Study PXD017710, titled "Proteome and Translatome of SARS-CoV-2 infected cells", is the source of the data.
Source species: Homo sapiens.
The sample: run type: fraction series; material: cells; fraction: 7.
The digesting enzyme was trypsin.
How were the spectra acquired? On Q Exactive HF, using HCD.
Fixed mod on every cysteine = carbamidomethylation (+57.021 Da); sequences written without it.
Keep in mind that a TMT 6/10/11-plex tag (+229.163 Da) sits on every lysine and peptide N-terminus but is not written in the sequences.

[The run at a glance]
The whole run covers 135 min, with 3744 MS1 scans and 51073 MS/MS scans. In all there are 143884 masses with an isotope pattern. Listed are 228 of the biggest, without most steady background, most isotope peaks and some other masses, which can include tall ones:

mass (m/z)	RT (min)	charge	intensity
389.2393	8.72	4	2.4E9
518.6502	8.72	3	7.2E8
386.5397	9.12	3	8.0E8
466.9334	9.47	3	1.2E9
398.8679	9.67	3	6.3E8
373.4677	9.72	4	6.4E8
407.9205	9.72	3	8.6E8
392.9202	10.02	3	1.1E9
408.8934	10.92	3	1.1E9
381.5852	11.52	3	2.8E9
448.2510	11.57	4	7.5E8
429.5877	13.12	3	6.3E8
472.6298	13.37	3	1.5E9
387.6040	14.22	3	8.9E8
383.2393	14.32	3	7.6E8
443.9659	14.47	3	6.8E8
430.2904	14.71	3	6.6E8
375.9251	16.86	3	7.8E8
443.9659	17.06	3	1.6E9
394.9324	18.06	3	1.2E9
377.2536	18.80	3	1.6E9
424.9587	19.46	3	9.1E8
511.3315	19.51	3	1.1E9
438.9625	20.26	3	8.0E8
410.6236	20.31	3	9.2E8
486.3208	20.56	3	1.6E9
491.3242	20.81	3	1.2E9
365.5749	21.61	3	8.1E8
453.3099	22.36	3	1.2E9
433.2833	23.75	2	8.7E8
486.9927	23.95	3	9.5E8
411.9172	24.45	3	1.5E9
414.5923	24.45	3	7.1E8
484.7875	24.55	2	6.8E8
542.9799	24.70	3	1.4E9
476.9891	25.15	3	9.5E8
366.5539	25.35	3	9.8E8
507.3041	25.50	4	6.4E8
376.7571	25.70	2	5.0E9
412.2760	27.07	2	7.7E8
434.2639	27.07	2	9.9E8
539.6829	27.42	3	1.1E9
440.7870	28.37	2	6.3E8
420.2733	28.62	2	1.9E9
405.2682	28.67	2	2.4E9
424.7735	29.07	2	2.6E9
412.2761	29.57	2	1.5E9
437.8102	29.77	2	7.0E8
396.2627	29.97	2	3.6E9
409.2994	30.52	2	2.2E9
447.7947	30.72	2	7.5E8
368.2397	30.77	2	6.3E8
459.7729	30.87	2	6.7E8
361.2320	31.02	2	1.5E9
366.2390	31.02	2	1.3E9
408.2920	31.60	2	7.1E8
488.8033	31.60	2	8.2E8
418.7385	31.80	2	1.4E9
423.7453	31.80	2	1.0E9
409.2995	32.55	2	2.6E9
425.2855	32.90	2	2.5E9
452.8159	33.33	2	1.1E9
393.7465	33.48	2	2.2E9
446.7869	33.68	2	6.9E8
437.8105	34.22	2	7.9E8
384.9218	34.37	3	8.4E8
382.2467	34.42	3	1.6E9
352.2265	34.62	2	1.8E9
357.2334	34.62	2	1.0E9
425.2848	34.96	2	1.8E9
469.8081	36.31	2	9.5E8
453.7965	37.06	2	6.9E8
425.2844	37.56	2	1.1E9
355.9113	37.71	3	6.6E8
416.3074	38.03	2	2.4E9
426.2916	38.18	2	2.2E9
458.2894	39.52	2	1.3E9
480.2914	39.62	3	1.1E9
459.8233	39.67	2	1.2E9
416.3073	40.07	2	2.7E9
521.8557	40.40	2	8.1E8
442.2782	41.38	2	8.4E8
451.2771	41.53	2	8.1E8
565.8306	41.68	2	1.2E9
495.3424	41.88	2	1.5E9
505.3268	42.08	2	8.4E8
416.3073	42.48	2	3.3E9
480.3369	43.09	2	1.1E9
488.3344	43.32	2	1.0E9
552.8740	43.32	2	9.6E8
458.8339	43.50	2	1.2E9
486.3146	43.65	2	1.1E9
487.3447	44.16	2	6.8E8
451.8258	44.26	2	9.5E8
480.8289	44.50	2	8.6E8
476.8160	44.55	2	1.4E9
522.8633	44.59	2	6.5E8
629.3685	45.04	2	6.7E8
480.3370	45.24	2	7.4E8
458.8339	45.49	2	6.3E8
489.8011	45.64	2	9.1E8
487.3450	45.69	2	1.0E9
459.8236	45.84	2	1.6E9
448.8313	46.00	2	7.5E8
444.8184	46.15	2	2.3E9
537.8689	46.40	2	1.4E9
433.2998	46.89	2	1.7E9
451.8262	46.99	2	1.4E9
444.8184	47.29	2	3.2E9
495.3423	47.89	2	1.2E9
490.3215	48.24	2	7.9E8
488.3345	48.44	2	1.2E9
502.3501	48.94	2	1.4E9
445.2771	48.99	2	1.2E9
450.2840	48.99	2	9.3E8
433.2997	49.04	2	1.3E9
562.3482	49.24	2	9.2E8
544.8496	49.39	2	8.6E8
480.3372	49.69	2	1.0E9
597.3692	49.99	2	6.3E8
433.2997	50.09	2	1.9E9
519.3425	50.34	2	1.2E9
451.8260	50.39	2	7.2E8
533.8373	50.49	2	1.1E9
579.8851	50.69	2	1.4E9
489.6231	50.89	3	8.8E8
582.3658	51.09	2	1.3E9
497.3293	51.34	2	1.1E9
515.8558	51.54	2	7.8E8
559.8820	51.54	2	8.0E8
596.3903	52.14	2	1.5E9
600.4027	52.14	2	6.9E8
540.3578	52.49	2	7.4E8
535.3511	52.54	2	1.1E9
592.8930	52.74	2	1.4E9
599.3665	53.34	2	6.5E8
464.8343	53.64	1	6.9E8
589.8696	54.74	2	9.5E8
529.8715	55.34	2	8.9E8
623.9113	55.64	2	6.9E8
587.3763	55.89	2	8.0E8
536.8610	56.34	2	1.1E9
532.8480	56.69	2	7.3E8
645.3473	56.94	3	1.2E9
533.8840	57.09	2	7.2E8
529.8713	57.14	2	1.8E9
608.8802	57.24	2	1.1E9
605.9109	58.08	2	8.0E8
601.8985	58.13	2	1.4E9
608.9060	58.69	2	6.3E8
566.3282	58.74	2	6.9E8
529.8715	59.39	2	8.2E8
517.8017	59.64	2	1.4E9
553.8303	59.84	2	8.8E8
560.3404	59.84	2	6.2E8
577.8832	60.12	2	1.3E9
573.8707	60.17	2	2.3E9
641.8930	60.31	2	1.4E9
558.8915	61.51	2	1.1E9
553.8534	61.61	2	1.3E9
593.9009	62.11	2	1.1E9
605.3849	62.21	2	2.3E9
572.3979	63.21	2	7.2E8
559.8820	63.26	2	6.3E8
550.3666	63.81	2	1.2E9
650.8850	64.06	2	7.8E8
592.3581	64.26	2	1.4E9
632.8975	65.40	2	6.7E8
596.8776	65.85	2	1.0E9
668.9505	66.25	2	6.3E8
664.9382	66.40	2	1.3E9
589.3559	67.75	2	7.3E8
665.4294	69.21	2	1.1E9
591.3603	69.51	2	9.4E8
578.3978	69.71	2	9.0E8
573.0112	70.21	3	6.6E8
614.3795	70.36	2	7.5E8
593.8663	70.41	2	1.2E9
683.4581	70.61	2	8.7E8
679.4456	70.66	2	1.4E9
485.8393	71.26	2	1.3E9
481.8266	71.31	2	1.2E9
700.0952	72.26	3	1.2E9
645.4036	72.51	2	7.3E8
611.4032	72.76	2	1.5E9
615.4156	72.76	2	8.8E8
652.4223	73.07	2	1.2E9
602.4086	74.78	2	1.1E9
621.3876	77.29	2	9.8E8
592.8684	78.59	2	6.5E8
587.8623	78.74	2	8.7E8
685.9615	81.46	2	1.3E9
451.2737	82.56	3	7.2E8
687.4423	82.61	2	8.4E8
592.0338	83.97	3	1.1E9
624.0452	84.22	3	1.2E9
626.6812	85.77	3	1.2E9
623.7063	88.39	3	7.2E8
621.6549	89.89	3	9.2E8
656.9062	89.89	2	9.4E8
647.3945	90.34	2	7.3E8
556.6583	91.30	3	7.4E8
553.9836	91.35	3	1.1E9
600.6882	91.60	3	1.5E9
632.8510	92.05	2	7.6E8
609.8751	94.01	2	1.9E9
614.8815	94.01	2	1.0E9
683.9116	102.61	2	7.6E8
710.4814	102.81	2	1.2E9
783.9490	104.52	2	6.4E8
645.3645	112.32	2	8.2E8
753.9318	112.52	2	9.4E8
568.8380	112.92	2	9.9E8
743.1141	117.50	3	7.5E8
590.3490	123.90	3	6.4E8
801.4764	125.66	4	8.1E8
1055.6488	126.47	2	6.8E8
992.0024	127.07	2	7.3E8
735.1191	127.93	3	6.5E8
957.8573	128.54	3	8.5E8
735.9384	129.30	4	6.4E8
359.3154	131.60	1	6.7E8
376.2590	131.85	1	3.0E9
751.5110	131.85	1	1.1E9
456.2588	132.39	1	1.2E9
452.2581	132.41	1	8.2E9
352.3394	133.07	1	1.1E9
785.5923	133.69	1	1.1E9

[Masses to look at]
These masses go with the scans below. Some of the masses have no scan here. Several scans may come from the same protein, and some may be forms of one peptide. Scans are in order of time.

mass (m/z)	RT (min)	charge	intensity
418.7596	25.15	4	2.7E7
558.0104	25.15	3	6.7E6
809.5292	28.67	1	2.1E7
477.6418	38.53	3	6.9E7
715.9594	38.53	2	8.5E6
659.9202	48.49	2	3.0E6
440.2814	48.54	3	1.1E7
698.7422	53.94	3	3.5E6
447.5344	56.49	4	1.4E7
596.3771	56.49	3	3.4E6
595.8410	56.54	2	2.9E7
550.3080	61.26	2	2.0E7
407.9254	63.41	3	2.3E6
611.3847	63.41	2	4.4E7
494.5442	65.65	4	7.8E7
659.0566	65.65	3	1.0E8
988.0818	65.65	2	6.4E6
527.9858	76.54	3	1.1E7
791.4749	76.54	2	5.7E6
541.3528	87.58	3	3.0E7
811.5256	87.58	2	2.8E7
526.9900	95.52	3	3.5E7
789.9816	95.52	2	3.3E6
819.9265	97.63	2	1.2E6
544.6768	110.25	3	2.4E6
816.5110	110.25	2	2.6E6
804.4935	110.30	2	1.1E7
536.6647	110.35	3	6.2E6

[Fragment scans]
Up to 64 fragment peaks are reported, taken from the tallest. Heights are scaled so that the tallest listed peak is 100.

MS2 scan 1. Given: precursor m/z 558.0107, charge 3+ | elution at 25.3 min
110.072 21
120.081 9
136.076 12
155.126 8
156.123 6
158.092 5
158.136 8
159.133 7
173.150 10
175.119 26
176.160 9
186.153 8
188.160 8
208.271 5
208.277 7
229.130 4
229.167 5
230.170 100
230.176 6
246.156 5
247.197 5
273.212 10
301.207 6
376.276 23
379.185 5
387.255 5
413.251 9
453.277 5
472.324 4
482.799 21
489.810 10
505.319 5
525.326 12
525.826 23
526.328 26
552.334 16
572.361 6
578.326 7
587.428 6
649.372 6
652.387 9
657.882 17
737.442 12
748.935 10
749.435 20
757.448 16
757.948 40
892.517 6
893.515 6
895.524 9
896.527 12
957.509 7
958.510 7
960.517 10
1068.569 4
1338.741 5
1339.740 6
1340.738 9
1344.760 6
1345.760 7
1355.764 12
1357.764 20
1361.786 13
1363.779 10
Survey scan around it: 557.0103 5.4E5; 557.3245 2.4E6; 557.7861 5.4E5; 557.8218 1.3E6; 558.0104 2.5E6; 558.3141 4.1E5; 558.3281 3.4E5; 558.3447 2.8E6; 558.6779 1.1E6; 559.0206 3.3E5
Annotation: 376.276: y1, 505.319: y2, 652.387: y3, 587.428: b1, 1068.569: y6-NH3, 552.334: precursor-NH3+++, 120.081: F immonium, 136.076: Y immonium, 230.170: intact tag
Peptide candidates:
#1 KYNRFEK - 90%

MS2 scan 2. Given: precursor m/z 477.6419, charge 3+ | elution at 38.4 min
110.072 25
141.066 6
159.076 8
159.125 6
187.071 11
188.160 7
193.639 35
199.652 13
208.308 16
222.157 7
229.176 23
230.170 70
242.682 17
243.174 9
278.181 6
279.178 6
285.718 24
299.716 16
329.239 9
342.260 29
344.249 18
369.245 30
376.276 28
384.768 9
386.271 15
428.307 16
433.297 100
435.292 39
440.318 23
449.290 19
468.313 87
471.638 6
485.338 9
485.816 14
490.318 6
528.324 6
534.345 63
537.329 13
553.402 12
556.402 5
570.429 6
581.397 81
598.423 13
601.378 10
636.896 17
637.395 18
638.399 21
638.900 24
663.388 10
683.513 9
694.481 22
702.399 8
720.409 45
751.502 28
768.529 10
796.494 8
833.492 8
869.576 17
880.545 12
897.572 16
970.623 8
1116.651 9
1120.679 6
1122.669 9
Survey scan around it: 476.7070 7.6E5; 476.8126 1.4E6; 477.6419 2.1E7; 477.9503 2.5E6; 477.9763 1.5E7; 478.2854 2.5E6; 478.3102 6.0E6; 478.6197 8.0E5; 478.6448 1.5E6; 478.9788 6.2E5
Annotation: 376.276: y1, 433.297: y2, 534.345: y3, 663.388: y4, 720.409: y5, 833.492: y6, 386.271: b1, 193.639: b1++, 485.338: b2, 243.174: b2++, 598.423: b3, 299.716: b3++, 768.529: b5, 384.768: b5++, 897.572: b6, 449.290: b6++, 528.324: b8++, 702.399: y5-H2O, 468.313: b2-NH3, 581.397: b3-NH3, 694.481: b4-NH3, 751.502: b5-NH3, 880.545: b6-NH3, 570.429: a3, 869.576: a6, 471.638: precursor-H2O+++, 141.066: int TG-H2O, 159.076: int TG, 187.071: int GE, 230.170: intact tag
Peptide candidates:
#1 RVLLGETGK - 99%

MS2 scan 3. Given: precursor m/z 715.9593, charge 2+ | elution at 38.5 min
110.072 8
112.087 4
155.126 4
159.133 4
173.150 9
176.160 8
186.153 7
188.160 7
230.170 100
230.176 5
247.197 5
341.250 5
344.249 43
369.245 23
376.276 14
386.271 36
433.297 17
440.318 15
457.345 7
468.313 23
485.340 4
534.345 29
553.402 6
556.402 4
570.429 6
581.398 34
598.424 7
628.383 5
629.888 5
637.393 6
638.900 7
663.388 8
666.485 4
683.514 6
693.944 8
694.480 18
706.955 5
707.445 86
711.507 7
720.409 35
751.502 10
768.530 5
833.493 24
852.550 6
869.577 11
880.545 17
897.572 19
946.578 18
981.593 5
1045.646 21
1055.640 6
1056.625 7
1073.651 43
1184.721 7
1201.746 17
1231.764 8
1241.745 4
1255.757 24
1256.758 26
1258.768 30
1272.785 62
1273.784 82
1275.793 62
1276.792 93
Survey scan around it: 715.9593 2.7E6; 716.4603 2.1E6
The same neutral mass as scan 2, in a different charge state and at about the same time. Shared peaks include that scan's b5, b6, y1, y2, y3, y4, y5 and y6.
Annotation: 376.276: y1, 433.297: y2, 534.345: y3, 663.388: y4, 720.409: y5, 833.493: y6, 946.578: y7, 1045.646: y8, 386.271: b1, 485.340: b2, 598.424: b3, 711.507: b4, 768.530: b5, 897.572: b6, 1055.640: b8, 468.313: b2-NH3, 581.398: b3-NH3, 694.480: b4-NH3, 751.502: b5-NH3, 880.545: b6-NH3, 981.593: b7-NH3, 457.345: a2, 570.429: a3, 683.514: a4, 869.577: a6, 706.955: precursor-H2O++, 707.445: precursor-NH3++, 112.087: R-NH3 immonium, 230.170: intact tag
Peptide candidates:
#1 RVLLGETGK - 99%

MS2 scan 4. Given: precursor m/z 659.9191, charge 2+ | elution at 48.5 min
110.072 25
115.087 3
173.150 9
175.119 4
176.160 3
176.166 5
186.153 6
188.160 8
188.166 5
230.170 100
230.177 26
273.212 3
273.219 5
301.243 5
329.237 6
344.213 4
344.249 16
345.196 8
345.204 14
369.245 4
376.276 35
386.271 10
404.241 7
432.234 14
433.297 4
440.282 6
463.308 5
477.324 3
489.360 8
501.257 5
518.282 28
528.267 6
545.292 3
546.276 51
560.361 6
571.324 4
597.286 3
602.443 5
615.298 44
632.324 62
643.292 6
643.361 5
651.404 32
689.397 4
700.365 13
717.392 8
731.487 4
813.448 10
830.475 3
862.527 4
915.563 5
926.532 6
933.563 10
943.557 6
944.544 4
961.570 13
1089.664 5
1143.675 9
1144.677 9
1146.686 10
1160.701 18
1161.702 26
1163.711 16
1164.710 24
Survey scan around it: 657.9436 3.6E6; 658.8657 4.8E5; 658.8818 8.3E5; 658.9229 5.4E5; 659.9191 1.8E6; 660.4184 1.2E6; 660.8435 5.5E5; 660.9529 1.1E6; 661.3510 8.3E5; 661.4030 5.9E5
Annotation: 376.276: y1, 489.360: y2, 602.443: y3, 731.487: y4, 862.527: y5, 933.563: y6, 386.271: b1, 717.392: b4, 830.475: b5, 943.557: b6, 440.282: b2-NH3, 571.324: b3-NH3, 700.365: b4-NH3, 813.448: b5-NH3, 926.532: b6-NH3, 689.397: a4, 915.563: a6, 651.404: precursor-NH3++, 230.170: intact tag
Peptide candidates:
#1 RAMELLK - 90%
#2 RAMEILK - 5%
The sequence fits with Ile and with Leu.

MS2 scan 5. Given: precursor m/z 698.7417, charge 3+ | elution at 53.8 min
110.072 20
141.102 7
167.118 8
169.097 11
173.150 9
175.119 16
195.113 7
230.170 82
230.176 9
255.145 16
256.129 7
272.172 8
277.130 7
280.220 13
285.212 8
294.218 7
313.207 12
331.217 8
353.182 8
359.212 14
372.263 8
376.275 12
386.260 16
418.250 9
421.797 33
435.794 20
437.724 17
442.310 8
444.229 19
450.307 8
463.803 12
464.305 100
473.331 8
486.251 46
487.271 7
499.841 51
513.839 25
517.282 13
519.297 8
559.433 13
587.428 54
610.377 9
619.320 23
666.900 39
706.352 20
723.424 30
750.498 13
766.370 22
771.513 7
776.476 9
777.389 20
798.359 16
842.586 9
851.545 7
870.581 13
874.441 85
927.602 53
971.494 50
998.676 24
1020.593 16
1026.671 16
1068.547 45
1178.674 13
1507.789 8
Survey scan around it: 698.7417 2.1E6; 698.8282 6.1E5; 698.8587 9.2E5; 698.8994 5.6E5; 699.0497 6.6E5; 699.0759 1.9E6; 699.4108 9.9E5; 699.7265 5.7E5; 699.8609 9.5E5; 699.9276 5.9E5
Annotation: 175.119: y1, 272.172: y2, 619.320: y5, 706.352: y6, 777.389: y7, 874.441: y8, 437.724: y8++, 971.494: y9, 486.251: y9++, 1068.547: y10, 1507.789: y15, 587.428: b1, 294.218: b1++, 771.513: b3, 386.260: b3++, 870.581: b4, 435.794: b4++, 927.602: b5, 464.305: b5++, 1026.671: b6, 513.839: b6++, 255.145: y2-NH3, 559.433: a1, 842.586: a4, 998.676: a6, 141.102: int PA-CO, 167.118: int PP-CO, 169.097: int PA, 195.113: int PP, 256.129: int PAS, 353.182: int PPAS, 230.170: intact tag
Peptide candidates:
#1 KPSVGVPPPASPSYPR - 99%

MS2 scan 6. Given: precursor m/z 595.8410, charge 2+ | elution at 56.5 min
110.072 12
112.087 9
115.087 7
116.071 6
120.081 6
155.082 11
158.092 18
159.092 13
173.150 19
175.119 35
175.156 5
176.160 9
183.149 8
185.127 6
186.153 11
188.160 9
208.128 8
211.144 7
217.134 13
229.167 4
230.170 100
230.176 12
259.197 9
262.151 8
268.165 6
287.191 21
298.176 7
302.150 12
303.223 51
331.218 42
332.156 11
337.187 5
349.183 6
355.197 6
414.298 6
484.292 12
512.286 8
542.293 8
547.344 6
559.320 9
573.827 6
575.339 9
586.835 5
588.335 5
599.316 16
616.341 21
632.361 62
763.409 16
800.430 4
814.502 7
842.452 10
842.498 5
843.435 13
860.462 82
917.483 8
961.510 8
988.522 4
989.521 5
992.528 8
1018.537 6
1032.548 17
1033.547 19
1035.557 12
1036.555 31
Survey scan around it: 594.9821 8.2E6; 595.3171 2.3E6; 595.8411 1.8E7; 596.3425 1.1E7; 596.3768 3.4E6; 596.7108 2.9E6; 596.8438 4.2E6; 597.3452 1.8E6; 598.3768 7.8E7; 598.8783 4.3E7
Annotation: 175.119: y1, 262.151: y2, 349.183: y3, 559.320: y5, 616.341: y6, 763.409: y7, 860.462: y8, 331.218: b1, 575.339: b3, 632.361: b4, 842.498: b6, 158.092: y1-NH3, 332.156: y3-NH3, 542.293: y5-NH3, 599.316: y6-NH3, 842.452: y8-H2O, 843.435: y8-NH3, 303.223: a1, 547.344: a3, 814.502: a6, 586.835: precursor-H2O++, 155.082: int GP, 183.149: int PL-CO, 211.144: int PL, 268.165: int GPL, 298.176: int PLS, 302.150: int PFG, 355.197: int GPLS, 512.286: int PFGPL, 112.087: R-NH3 immonium, 120.081: F immonium, 230.170: intact tag
Peptide candidates:
#1 TPFGPLSSR - 99%

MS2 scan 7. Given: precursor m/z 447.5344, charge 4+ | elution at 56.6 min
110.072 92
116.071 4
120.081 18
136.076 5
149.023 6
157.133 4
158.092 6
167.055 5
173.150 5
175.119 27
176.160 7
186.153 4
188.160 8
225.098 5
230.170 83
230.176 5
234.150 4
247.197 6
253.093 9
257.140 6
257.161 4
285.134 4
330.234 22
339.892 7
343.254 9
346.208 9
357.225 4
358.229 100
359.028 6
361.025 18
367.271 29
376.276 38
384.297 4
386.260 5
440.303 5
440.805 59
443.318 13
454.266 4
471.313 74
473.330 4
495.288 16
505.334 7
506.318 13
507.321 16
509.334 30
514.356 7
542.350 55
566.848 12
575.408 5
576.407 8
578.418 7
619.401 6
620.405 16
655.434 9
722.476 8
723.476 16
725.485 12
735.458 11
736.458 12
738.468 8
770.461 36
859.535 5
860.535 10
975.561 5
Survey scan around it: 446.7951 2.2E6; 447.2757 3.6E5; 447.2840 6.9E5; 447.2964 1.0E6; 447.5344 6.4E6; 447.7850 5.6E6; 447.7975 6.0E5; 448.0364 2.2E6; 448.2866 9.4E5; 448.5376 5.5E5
Annotation: 376.276: y1, 367.271: y2++, 440.805: y3++, 509.334: y4++, 339.892: y4+++, 566.848: y5++, 358.229: b1, 471.313: b2, 542.350: b3, 655.434: b4, 770.461: b5, 454.266: b6++, 330.234: a1, 443.318: a2, 514.356: a3, 225.098: int DH-CO, 253.093: int DH, 257.140: int HF-CO, 285.134: int HF, 505.334: int FK, 110.072: H immonium, 120.081: F immonium, 230.170: intact tag
Peptide candidates:
#1 QLALDHFKK - 99%

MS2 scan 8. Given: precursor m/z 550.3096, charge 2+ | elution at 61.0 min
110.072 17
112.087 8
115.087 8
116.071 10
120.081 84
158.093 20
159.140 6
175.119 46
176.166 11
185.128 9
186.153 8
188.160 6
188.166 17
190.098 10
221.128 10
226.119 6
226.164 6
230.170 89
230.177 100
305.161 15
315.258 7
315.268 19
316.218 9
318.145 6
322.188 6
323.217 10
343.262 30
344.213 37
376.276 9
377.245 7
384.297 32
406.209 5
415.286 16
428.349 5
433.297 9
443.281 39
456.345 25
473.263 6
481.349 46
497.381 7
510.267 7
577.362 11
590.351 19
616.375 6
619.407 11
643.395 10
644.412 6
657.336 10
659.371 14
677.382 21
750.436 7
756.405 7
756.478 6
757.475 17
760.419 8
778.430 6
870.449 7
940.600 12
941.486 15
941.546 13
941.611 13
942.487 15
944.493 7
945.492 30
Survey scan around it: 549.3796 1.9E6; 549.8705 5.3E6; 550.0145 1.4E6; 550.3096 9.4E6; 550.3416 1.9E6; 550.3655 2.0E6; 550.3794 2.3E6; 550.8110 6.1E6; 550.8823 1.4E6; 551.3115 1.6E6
Annotation: 175.119: y1, 322.188: y2, 510.267: y4, 657.336: y5, 756.405: y6, 344.213: b1, 443.281: b2, 590.351: b3, 677.382: b4, 778.430: b5, 158.093: y1-NH3, 305.161: y2-NH3, 406.209: y3-NH3, 659.371: b4-H2O, 760.419: b5-H2O, 316.218: a1, 415.286: a2, 750.436: a5, 112.087: R-NH3 immonium, 120.081: F immonium, 230.170: intact tag
Peptide candidates:
#1 NVFSTFR - 99%

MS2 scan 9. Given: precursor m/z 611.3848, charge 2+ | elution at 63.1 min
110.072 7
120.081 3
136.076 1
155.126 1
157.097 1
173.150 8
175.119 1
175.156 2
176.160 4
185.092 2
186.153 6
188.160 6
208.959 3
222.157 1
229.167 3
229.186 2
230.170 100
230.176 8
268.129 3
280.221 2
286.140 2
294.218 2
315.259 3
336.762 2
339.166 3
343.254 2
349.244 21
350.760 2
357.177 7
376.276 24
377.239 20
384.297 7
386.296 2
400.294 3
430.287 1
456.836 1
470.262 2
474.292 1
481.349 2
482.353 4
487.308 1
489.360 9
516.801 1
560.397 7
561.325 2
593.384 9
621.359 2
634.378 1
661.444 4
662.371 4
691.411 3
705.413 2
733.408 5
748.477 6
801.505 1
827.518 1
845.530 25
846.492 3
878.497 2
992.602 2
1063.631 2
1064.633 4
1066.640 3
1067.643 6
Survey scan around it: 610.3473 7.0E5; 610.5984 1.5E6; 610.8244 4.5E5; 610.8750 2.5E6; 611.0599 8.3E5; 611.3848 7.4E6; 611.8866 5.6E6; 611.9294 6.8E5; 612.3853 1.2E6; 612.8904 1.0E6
Annotation: 376.276: y1, 489.360: y2, 560.397: y3, 661.444: y4, 748.477: y5, 845.530: y6, 377.239: b1, 474.292: b2, 561.325: b3, 662.371: b4, 733.408: b5, 846.492: b6, 827.518: y6-H2O, 349.244: a1, 634.378: a4, 705.413: a5, 268.129: int PST-H2O, 286.140: int PST, 357.177: int PSTA, 470.262: int PSTAI, 120.081: F immonium, 230.170: intact tag
Peptide candidates:
#1 FPSTAIK - 99%

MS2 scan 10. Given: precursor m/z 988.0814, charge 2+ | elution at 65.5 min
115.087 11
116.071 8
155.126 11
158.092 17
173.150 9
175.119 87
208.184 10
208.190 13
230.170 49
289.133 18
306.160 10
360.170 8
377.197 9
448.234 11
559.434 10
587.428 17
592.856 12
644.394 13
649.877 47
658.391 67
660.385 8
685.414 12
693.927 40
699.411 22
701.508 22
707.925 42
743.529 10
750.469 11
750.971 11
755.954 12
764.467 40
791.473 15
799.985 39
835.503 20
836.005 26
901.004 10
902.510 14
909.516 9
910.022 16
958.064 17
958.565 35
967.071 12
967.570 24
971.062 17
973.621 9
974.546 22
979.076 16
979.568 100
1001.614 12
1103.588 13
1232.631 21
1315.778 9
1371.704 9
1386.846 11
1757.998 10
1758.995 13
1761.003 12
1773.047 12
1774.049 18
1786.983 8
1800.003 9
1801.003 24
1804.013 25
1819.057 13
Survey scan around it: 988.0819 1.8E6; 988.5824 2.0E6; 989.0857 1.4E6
Annotation: 175.119: y1, 306.160: y2, 377.197: y3, 448.234: y4, 660.385: y6, 974.546: y9, 1103.588: y10, 1232.631: y11, 587.428: b1, 743.529: b2, 1001.614: b4, 1315.778: b7, 658.391: b7++, 707.925: b8++, 764.467: b9++, 799.985: b10++, 835.503: b11++, 158.092: y1-NH3, 289.133: y2-NH3, 360.170: y3-NH3, 1371.704: y12-NH3, 592.856: b6-NH3++, 649.877: b7-NH3++, 699.411: b8-NH3++, 755.954: b9-NH3++, 791.473: b10-NH3++, 559.434: a1, 973.621: a4, 979.076: precursor-H2O++, 979.568: precursor-NH3++, 230.170: intact tag, 836.005: b11++ 13C
Peptide candidates:
#1 KREELSNVLAAMR - 99%

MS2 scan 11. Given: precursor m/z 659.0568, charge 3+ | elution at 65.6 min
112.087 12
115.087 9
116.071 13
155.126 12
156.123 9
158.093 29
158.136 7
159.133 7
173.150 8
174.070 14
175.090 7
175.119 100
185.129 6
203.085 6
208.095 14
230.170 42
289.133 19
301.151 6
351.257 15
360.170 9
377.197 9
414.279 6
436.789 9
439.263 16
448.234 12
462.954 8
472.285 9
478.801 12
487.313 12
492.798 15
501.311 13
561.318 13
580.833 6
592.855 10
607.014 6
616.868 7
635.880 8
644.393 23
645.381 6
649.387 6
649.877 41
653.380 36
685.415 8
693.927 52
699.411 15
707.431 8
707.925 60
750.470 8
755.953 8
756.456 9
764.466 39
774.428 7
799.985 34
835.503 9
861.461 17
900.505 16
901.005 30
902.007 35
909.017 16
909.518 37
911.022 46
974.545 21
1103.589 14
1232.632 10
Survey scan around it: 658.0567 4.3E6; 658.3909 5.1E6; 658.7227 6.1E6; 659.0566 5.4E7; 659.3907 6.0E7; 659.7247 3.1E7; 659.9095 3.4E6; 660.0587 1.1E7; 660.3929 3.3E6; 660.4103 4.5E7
The same neutral mass as scan 10, in a different charge state and at about the same time. Recurring here: scan 10's b10++, b11++, y1, y3, y4, y9, y10 and y11.
Annotation: 175.119: y1, 377.197: y3, 448.234: y4, 561.318: y5, 774.428: y7, 861.461: y8, 974.545: y9, 1103.589: y10, 1232.632: y11, 436.789: b3++, 501.311: b4++, 707.925: b8++, 764.466: b9++, 799.985: b10++, 835.503: b11++, 158.093: y1-NH3, 289.133: y2-NH3, 360.170: y3-NH3, 492.798: b4-NH3++, 592.855: b6-NH3++, 649.387: b7-H2O++, 649.877: b7-NH3++, 699.411: b8-NH3++, 755.953: b9-NH3++, 653.380: precursor-NH3+++, 175.090: int AM-CO, 185.129: int LA, 203.085: int AM, 301.151: int SNV, 112.087: R-NH3 immonium, 230.170: intact tag, 756.456: b9-NH3++ 13C
Peptide candidates:
#1 KREELSNVLAAMR - 99%

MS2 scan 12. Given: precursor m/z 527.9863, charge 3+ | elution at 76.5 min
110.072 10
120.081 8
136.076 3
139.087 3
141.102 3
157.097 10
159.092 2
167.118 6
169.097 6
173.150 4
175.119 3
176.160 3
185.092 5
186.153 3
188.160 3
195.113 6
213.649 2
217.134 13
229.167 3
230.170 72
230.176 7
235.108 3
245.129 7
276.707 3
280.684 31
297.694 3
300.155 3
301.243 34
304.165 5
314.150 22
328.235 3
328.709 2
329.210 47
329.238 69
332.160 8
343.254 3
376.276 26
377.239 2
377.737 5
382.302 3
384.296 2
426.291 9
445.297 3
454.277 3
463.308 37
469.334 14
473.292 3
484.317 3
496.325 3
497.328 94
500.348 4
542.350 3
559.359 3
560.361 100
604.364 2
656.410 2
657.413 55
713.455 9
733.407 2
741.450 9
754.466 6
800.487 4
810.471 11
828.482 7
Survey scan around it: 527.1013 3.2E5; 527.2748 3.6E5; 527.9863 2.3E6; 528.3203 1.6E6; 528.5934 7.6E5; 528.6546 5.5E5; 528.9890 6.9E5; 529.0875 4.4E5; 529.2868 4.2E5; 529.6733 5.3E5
Annotation: 376.276: y1, 463.308: y2, 560.361: y3, 280.684: y3++, 657.413: y4, 329.210: y4++, 754.466: y5, 377.737: y5++, 329.238: b1, 426.291: b2, 497.328: b3, 741.450: b5, 828.482: b6, 445.297: y2-H2O, 542.350: y3-H2O, 810.471: b6-H2O, 301.243: a1, 469.334: a3, 713.455: a5, 800.487: a6, 141.102: int PA-CO, 157.097: int SP-CO, 167.118: int PP-CO, 169.097: int PA, 185.092: int SP, 195.113: int PP, 217.134: int PF-CO, 235.108: int FS, 245.129: int PF, 314.150: int PFS-H2O, 332.160: int PFS, 120.081: F immonium, 230.170: intact tag
Peptide candidates:
#1 VPAPFSPPPSK - 99%

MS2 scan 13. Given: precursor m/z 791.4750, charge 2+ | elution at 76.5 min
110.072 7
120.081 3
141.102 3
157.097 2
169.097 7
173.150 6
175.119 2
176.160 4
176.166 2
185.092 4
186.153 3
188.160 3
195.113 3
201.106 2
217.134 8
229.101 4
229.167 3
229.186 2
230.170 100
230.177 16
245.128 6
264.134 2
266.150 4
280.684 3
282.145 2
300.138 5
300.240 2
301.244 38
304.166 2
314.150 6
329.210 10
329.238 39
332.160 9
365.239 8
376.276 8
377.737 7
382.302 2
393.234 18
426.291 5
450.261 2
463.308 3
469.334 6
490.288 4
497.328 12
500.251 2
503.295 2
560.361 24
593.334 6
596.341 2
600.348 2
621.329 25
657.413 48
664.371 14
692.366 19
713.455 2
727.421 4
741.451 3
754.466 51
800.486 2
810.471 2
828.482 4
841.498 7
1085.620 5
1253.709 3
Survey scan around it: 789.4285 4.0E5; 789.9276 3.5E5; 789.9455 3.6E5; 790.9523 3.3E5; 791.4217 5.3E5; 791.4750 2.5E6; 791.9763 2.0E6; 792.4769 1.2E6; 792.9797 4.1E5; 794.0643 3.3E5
The same neutral mass as scan 12, in a different charge state and at about the same time. Shared peaks include that scan's b5, b6, y1, y2, y3, y4, y5 and y5++.
Annotation: 376.276: y1, 463.308: y2, 560.361: y3, 657.413: y4, 754.466: y5, 377.737: y5++, 841.498: y6, 1085.620: y8, 1253.709: y10, 329.238: b1, 426.291: b2, 497.328: b3, 741.451: b5, 828.482: b6, 810.471: b6-H2O, 301.244: a1, 469.334: a3, 713.455: a5, 800.486: a6, 141.102: int PA-CO, 157.097: int SP-CO, 169.097: int PA, 185.092: int SP, 195.113: int PP, 217.134: int PF-CO, 245.128: int PF, 264.134: int SPP-H2O, 266.150: int PAP, 282.145: int SPP, 314.150: int PFS-H2O, 332.160: int PFS, 500.251: int PAPFS, 120.081: F immonium, 230.170: intact tag
Peptide candidates:
#1 VPAPFSPPPSK - 99%

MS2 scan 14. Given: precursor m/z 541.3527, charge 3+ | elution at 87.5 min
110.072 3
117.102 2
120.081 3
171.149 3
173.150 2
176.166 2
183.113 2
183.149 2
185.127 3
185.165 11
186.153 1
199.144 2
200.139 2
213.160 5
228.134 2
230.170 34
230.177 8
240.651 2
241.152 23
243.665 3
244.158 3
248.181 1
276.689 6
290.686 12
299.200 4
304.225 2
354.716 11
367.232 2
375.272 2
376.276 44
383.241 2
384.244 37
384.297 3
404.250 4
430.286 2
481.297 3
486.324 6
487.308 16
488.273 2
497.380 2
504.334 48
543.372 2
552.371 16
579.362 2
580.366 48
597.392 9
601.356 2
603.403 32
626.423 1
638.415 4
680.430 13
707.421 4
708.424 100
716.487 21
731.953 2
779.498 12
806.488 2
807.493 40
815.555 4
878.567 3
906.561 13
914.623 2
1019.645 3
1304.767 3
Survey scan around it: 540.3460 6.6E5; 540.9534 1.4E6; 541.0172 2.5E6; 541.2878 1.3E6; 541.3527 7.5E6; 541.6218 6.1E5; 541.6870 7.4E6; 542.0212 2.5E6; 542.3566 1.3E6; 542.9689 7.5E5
Annotation: 376.276: y1, 504.334: y2, 603.403: y3, 716.487: y4, 815.555: y5, 914.623: y6, 384.244: b2, 481.297: b3, 580.366: b4, 708.424: b5, 807.493: b6, 906.561: b7, 1019.645: b8, 486.324: y2-H2O, 487.308: y2-NH3, 244.158: y2-NH3++, 552.371: a4, 680.430: a5, 779.498: a6, 878.567: a7, 171.149: int VV-CO, 185.165: int VL-CO, 199.144: int VV, 200.139: int VQ-CO, 213.160: int VL, 228.134: int VQ, 230.170: intact tag
Peptide candidates:
#1 PGPVQVVLVQK - 99%

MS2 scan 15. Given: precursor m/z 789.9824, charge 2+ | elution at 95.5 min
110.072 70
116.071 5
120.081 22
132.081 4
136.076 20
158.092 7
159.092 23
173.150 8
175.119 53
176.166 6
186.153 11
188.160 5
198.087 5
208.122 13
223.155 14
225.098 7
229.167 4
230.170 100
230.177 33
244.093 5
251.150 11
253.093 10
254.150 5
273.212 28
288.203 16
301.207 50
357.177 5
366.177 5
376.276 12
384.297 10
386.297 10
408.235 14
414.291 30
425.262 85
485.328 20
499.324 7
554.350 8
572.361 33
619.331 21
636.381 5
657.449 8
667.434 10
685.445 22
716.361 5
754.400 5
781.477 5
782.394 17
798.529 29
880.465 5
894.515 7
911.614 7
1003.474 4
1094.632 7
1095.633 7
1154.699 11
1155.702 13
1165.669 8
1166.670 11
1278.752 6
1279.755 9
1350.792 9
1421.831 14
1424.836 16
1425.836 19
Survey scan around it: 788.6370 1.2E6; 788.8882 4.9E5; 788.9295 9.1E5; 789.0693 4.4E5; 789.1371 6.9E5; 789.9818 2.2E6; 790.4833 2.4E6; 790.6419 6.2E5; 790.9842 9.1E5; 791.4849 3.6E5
Annotation: 175.119: y1, 288.203: y2, 425.262: y3, 894.515: y7, 1094.632: y9, 1165.669: y10, 1278.752: y11, 301.207: b1, 414.291: b2, 485.328: b3, 572.361: b4, 685.445: b5, 798.529: b6, 911.614: b7, 1154.699: b9, 158.092: y1-NH3, 408.235: y3-NH3, 554.350: b4-H2O, 667.434: b5-H2O, 273.212: a1, 386.297: a2, 657.449: a5, 223.155: int HI-CO, 225.098: int DH-CO, 244.093: int QD, 251.150: int HI, 253.093: int DH, 357.177: int LQD, 366.177: int DHI, 110.072: H immonium, 230.170: intact tag, 1095.633: y9 13C, 1155.702: b9 13C, 1166.670: y10 13C, 1279.755: y11 13C
Peptide candidates:
#1 ALASILLQDHIR - 99%

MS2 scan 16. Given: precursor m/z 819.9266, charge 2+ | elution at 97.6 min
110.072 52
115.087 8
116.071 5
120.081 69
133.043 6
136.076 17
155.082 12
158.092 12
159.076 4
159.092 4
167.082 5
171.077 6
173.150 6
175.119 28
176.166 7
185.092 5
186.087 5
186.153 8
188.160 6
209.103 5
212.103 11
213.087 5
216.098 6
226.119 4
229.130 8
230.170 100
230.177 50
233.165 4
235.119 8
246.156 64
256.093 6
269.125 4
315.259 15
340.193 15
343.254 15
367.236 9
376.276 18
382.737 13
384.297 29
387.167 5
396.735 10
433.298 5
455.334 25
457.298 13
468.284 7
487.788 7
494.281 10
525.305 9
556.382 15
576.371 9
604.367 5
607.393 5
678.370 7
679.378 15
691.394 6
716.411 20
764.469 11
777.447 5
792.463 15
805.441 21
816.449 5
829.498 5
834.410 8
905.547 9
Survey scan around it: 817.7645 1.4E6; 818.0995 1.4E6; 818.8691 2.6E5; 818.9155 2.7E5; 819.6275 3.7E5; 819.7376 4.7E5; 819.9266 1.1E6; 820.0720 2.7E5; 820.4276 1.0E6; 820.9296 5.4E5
Annotation: 175.119: y1, 246.156: y2, 834.410: y8, 343.254: b1, 457.298: b2, 604.367: b3, 691.394: b4, 805.441: b5, 158.092: y1-NH3, 229.130: y2-NH3, 315.259: a1, 576.371: a3, 777.447: a5, 120.081: F immonium, 230.170: intact tag
Peptide candidates:
#1 INFSNPFSAADAR - 99%

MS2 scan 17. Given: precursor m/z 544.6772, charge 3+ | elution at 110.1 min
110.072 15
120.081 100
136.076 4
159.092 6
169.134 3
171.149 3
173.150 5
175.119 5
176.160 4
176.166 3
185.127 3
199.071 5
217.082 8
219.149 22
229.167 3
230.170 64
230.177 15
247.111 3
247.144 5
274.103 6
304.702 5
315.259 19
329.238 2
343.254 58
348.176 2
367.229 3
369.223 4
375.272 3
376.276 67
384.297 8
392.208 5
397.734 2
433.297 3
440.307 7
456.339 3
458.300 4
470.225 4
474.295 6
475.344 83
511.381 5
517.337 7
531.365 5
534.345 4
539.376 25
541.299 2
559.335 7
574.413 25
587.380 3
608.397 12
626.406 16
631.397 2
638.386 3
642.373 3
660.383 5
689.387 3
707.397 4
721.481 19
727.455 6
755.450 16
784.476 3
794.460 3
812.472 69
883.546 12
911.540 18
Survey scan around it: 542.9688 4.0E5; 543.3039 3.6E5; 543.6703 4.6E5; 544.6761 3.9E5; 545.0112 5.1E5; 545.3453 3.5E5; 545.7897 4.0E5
Annotation: 376.276: y1, 475.344: y2, 574.413: y3, 721.481: y4, 343.254: b1, 440.307: b2, 539.376: b3, 626.406: b4, 755.450: b5, 812.472: b6, 911.540: b7, 608.397: b4-H2O, 794.460: b6-H2O, 315.259: a1, 511.381: a3, 727.455: a5, 784.476: a6, 883.546: a7, 199.071: int SE-H2O, 217.082: int SE, 219.149: int VF-CO, 247.144: int VF, 274.103: int SEG, 470.225: int PVSEG, 120.081: F immonium, 230.170: intact tag
Peptide candidates:
#1 LPVSEGVFVVK - 99%

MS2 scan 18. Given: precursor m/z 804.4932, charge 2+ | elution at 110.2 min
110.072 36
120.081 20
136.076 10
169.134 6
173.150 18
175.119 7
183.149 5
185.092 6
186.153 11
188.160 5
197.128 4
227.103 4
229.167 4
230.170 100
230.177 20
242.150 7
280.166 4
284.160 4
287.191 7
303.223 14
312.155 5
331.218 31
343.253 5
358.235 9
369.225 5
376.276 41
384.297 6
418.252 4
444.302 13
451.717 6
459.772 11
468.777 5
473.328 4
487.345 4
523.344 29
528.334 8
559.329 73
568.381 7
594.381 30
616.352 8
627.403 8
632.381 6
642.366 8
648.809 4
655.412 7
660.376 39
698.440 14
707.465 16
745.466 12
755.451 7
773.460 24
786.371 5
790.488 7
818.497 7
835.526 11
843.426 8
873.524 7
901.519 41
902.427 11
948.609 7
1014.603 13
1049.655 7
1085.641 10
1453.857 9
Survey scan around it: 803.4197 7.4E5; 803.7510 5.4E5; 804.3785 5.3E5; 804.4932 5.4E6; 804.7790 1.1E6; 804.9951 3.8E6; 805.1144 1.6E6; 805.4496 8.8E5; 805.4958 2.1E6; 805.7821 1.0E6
Annotation: 376.276: y1, 523.344: y2, 594.381: y3, 707.465: y4, 835.526: y5, 948.609: y6, 1049.655: y7, 331.218: b1, 444.302: b2, 559.329: b3, 660.376: b4, 773.460: b5, 901.519: b6, 1014.603: b7, 1085.641: b8, 818.497: y5-NH3, 642.366: b4-H2O, 755.451: b5-H2O, 303.223: a1, 632.381: a4, 745.466: a5, 873.524: a6, 242.150: int IQ, 120.081: F immonium, 230.170: intact tag
Peptide candidates:
#1 TLDTIQLAFK - 99%

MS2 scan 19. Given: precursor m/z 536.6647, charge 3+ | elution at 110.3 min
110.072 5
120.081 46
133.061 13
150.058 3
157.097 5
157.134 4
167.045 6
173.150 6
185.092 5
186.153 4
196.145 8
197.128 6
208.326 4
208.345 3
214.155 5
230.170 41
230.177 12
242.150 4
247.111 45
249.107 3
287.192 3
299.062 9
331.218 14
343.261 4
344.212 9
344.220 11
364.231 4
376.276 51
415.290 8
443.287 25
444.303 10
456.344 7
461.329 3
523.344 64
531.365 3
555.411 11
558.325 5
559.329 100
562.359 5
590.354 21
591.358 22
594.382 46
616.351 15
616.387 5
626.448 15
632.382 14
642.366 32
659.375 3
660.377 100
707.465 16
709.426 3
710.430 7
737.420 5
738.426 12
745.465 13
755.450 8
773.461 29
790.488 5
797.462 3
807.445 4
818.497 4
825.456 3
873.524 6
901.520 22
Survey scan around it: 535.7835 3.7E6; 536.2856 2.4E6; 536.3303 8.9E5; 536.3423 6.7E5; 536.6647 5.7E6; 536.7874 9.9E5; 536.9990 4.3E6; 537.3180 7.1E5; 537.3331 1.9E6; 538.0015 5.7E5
Same neutral mass as scan 18, in a different charge state and at about the same time. Recurring here: scan 18's b3, b4, b5, b6, y1, y2, y3 and y4.
Annotation: 376.276: y1, 523.344: y2, 594.382: y3, 707.465: y4, 331.218: b1, 444.303: b2, 559.329: b3, 660.377: b4, 773.461: b5, 901.520: b6, 818.497: y5-NH3, 642.366: b4-H2O, 755.450: b5-H2O, 632.382: a4, 745.465: a5, 873.524: a6, 214.155: int IQ-CO, 242.150: int IQ, 120.081: F immonium, 230.170: intact tag
Peptide candidates:
#1 TLDTIQLAFK - 99%

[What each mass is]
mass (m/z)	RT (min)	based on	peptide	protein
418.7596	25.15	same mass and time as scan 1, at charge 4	KYNRFEK	RPS11
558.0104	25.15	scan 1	KYNRFEK	RPS11
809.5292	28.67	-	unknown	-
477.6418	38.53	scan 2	RVLLGETGK	RPS11
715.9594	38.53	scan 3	RVLLGETGK	RPS11
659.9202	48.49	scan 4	RAMELLK	RPL36 (or a close relative)
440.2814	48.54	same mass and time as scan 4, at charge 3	RAMELLK	RPL36 (or a close relative)
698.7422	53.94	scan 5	KPSVGVPPPASPSYPR	NHSL3
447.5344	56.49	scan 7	QLALDHFKK	ATL3
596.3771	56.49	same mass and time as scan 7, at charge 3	QLALDHFKK	ATL3
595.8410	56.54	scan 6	TPFGPLSSR	FOXK1
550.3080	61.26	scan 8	NVFSTFR	ATL3
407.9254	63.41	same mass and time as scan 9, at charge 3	FPSTAIK	FOXK1
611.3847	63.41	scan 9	FPSTAIK	FOXK1
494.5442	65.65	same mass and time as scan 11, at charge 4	KREELSNVLAAMR	RPL36
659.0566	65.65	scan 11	KREELSNVLAAMR	RPL36
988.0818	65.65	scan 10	KREELSNVLAAMR	RPL36
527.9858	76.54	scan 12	VPAPFSPPPSK	NHSL3
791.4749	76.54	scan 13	VPAPFSPPPSK	NHSL3
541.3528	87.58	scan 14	PGPVQVVLVQK	ATL3
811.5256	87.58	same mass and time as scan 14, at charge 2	PGPVQVVLVQK	ATL3
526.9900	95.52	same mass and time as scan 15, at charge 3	ALASILLQDHIR	ATL3
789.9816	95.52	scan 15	ALASILLQDHIR	ATL3
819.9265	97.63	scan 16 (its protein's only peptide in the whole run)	INFSNPFSAADAR	RCAN1 (rests on one peptide)
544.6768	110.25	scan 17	LPVSEGVFVVK	MAN2B1
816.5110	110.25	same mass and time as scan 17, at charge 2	LPVSEGVFVVK	MAN2B1
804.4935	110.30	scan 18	TLDTIQLAFK	LPCAT1
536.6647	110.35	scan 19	TLDTIQLAFK	LPCAT1

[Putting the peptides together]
- Scans 1, 2 and 3: 2 peptides of Small ribosomal subunit protein uS17 (RPS11, P62280). These scans cover residues 22-30 and 98-104 of its 158 residues.
- Scans 4, 10 and 11: 2 peptides of Large ribosomal subunit protein eL36 (RPL36, Q9Y3U8). These scans cover residues 56-62 and 86-98 of its 105 residues. 1 of the peptides could also come from a close relative.
- Scans 5, 12 and 13: 2 peptides of NHS-like protein 3 (NHSL3, Q9P206). These scans cover residues 607-617 and 969-984 of its 1035 residues.
- Scans 6 and 9: 2 peptides of Forkhead box protein K1 (FOXK1, P85037). These scans cover residues 192-198 and 407-415 of its 733 residues.
- Scans 7, 8, 14 and 15: 4 peptides of Atlastin-3 (ATL3, Q6DD88). These scans cover residues 24-34, 45-56, 392-400 and 436-442 of its 541 residues.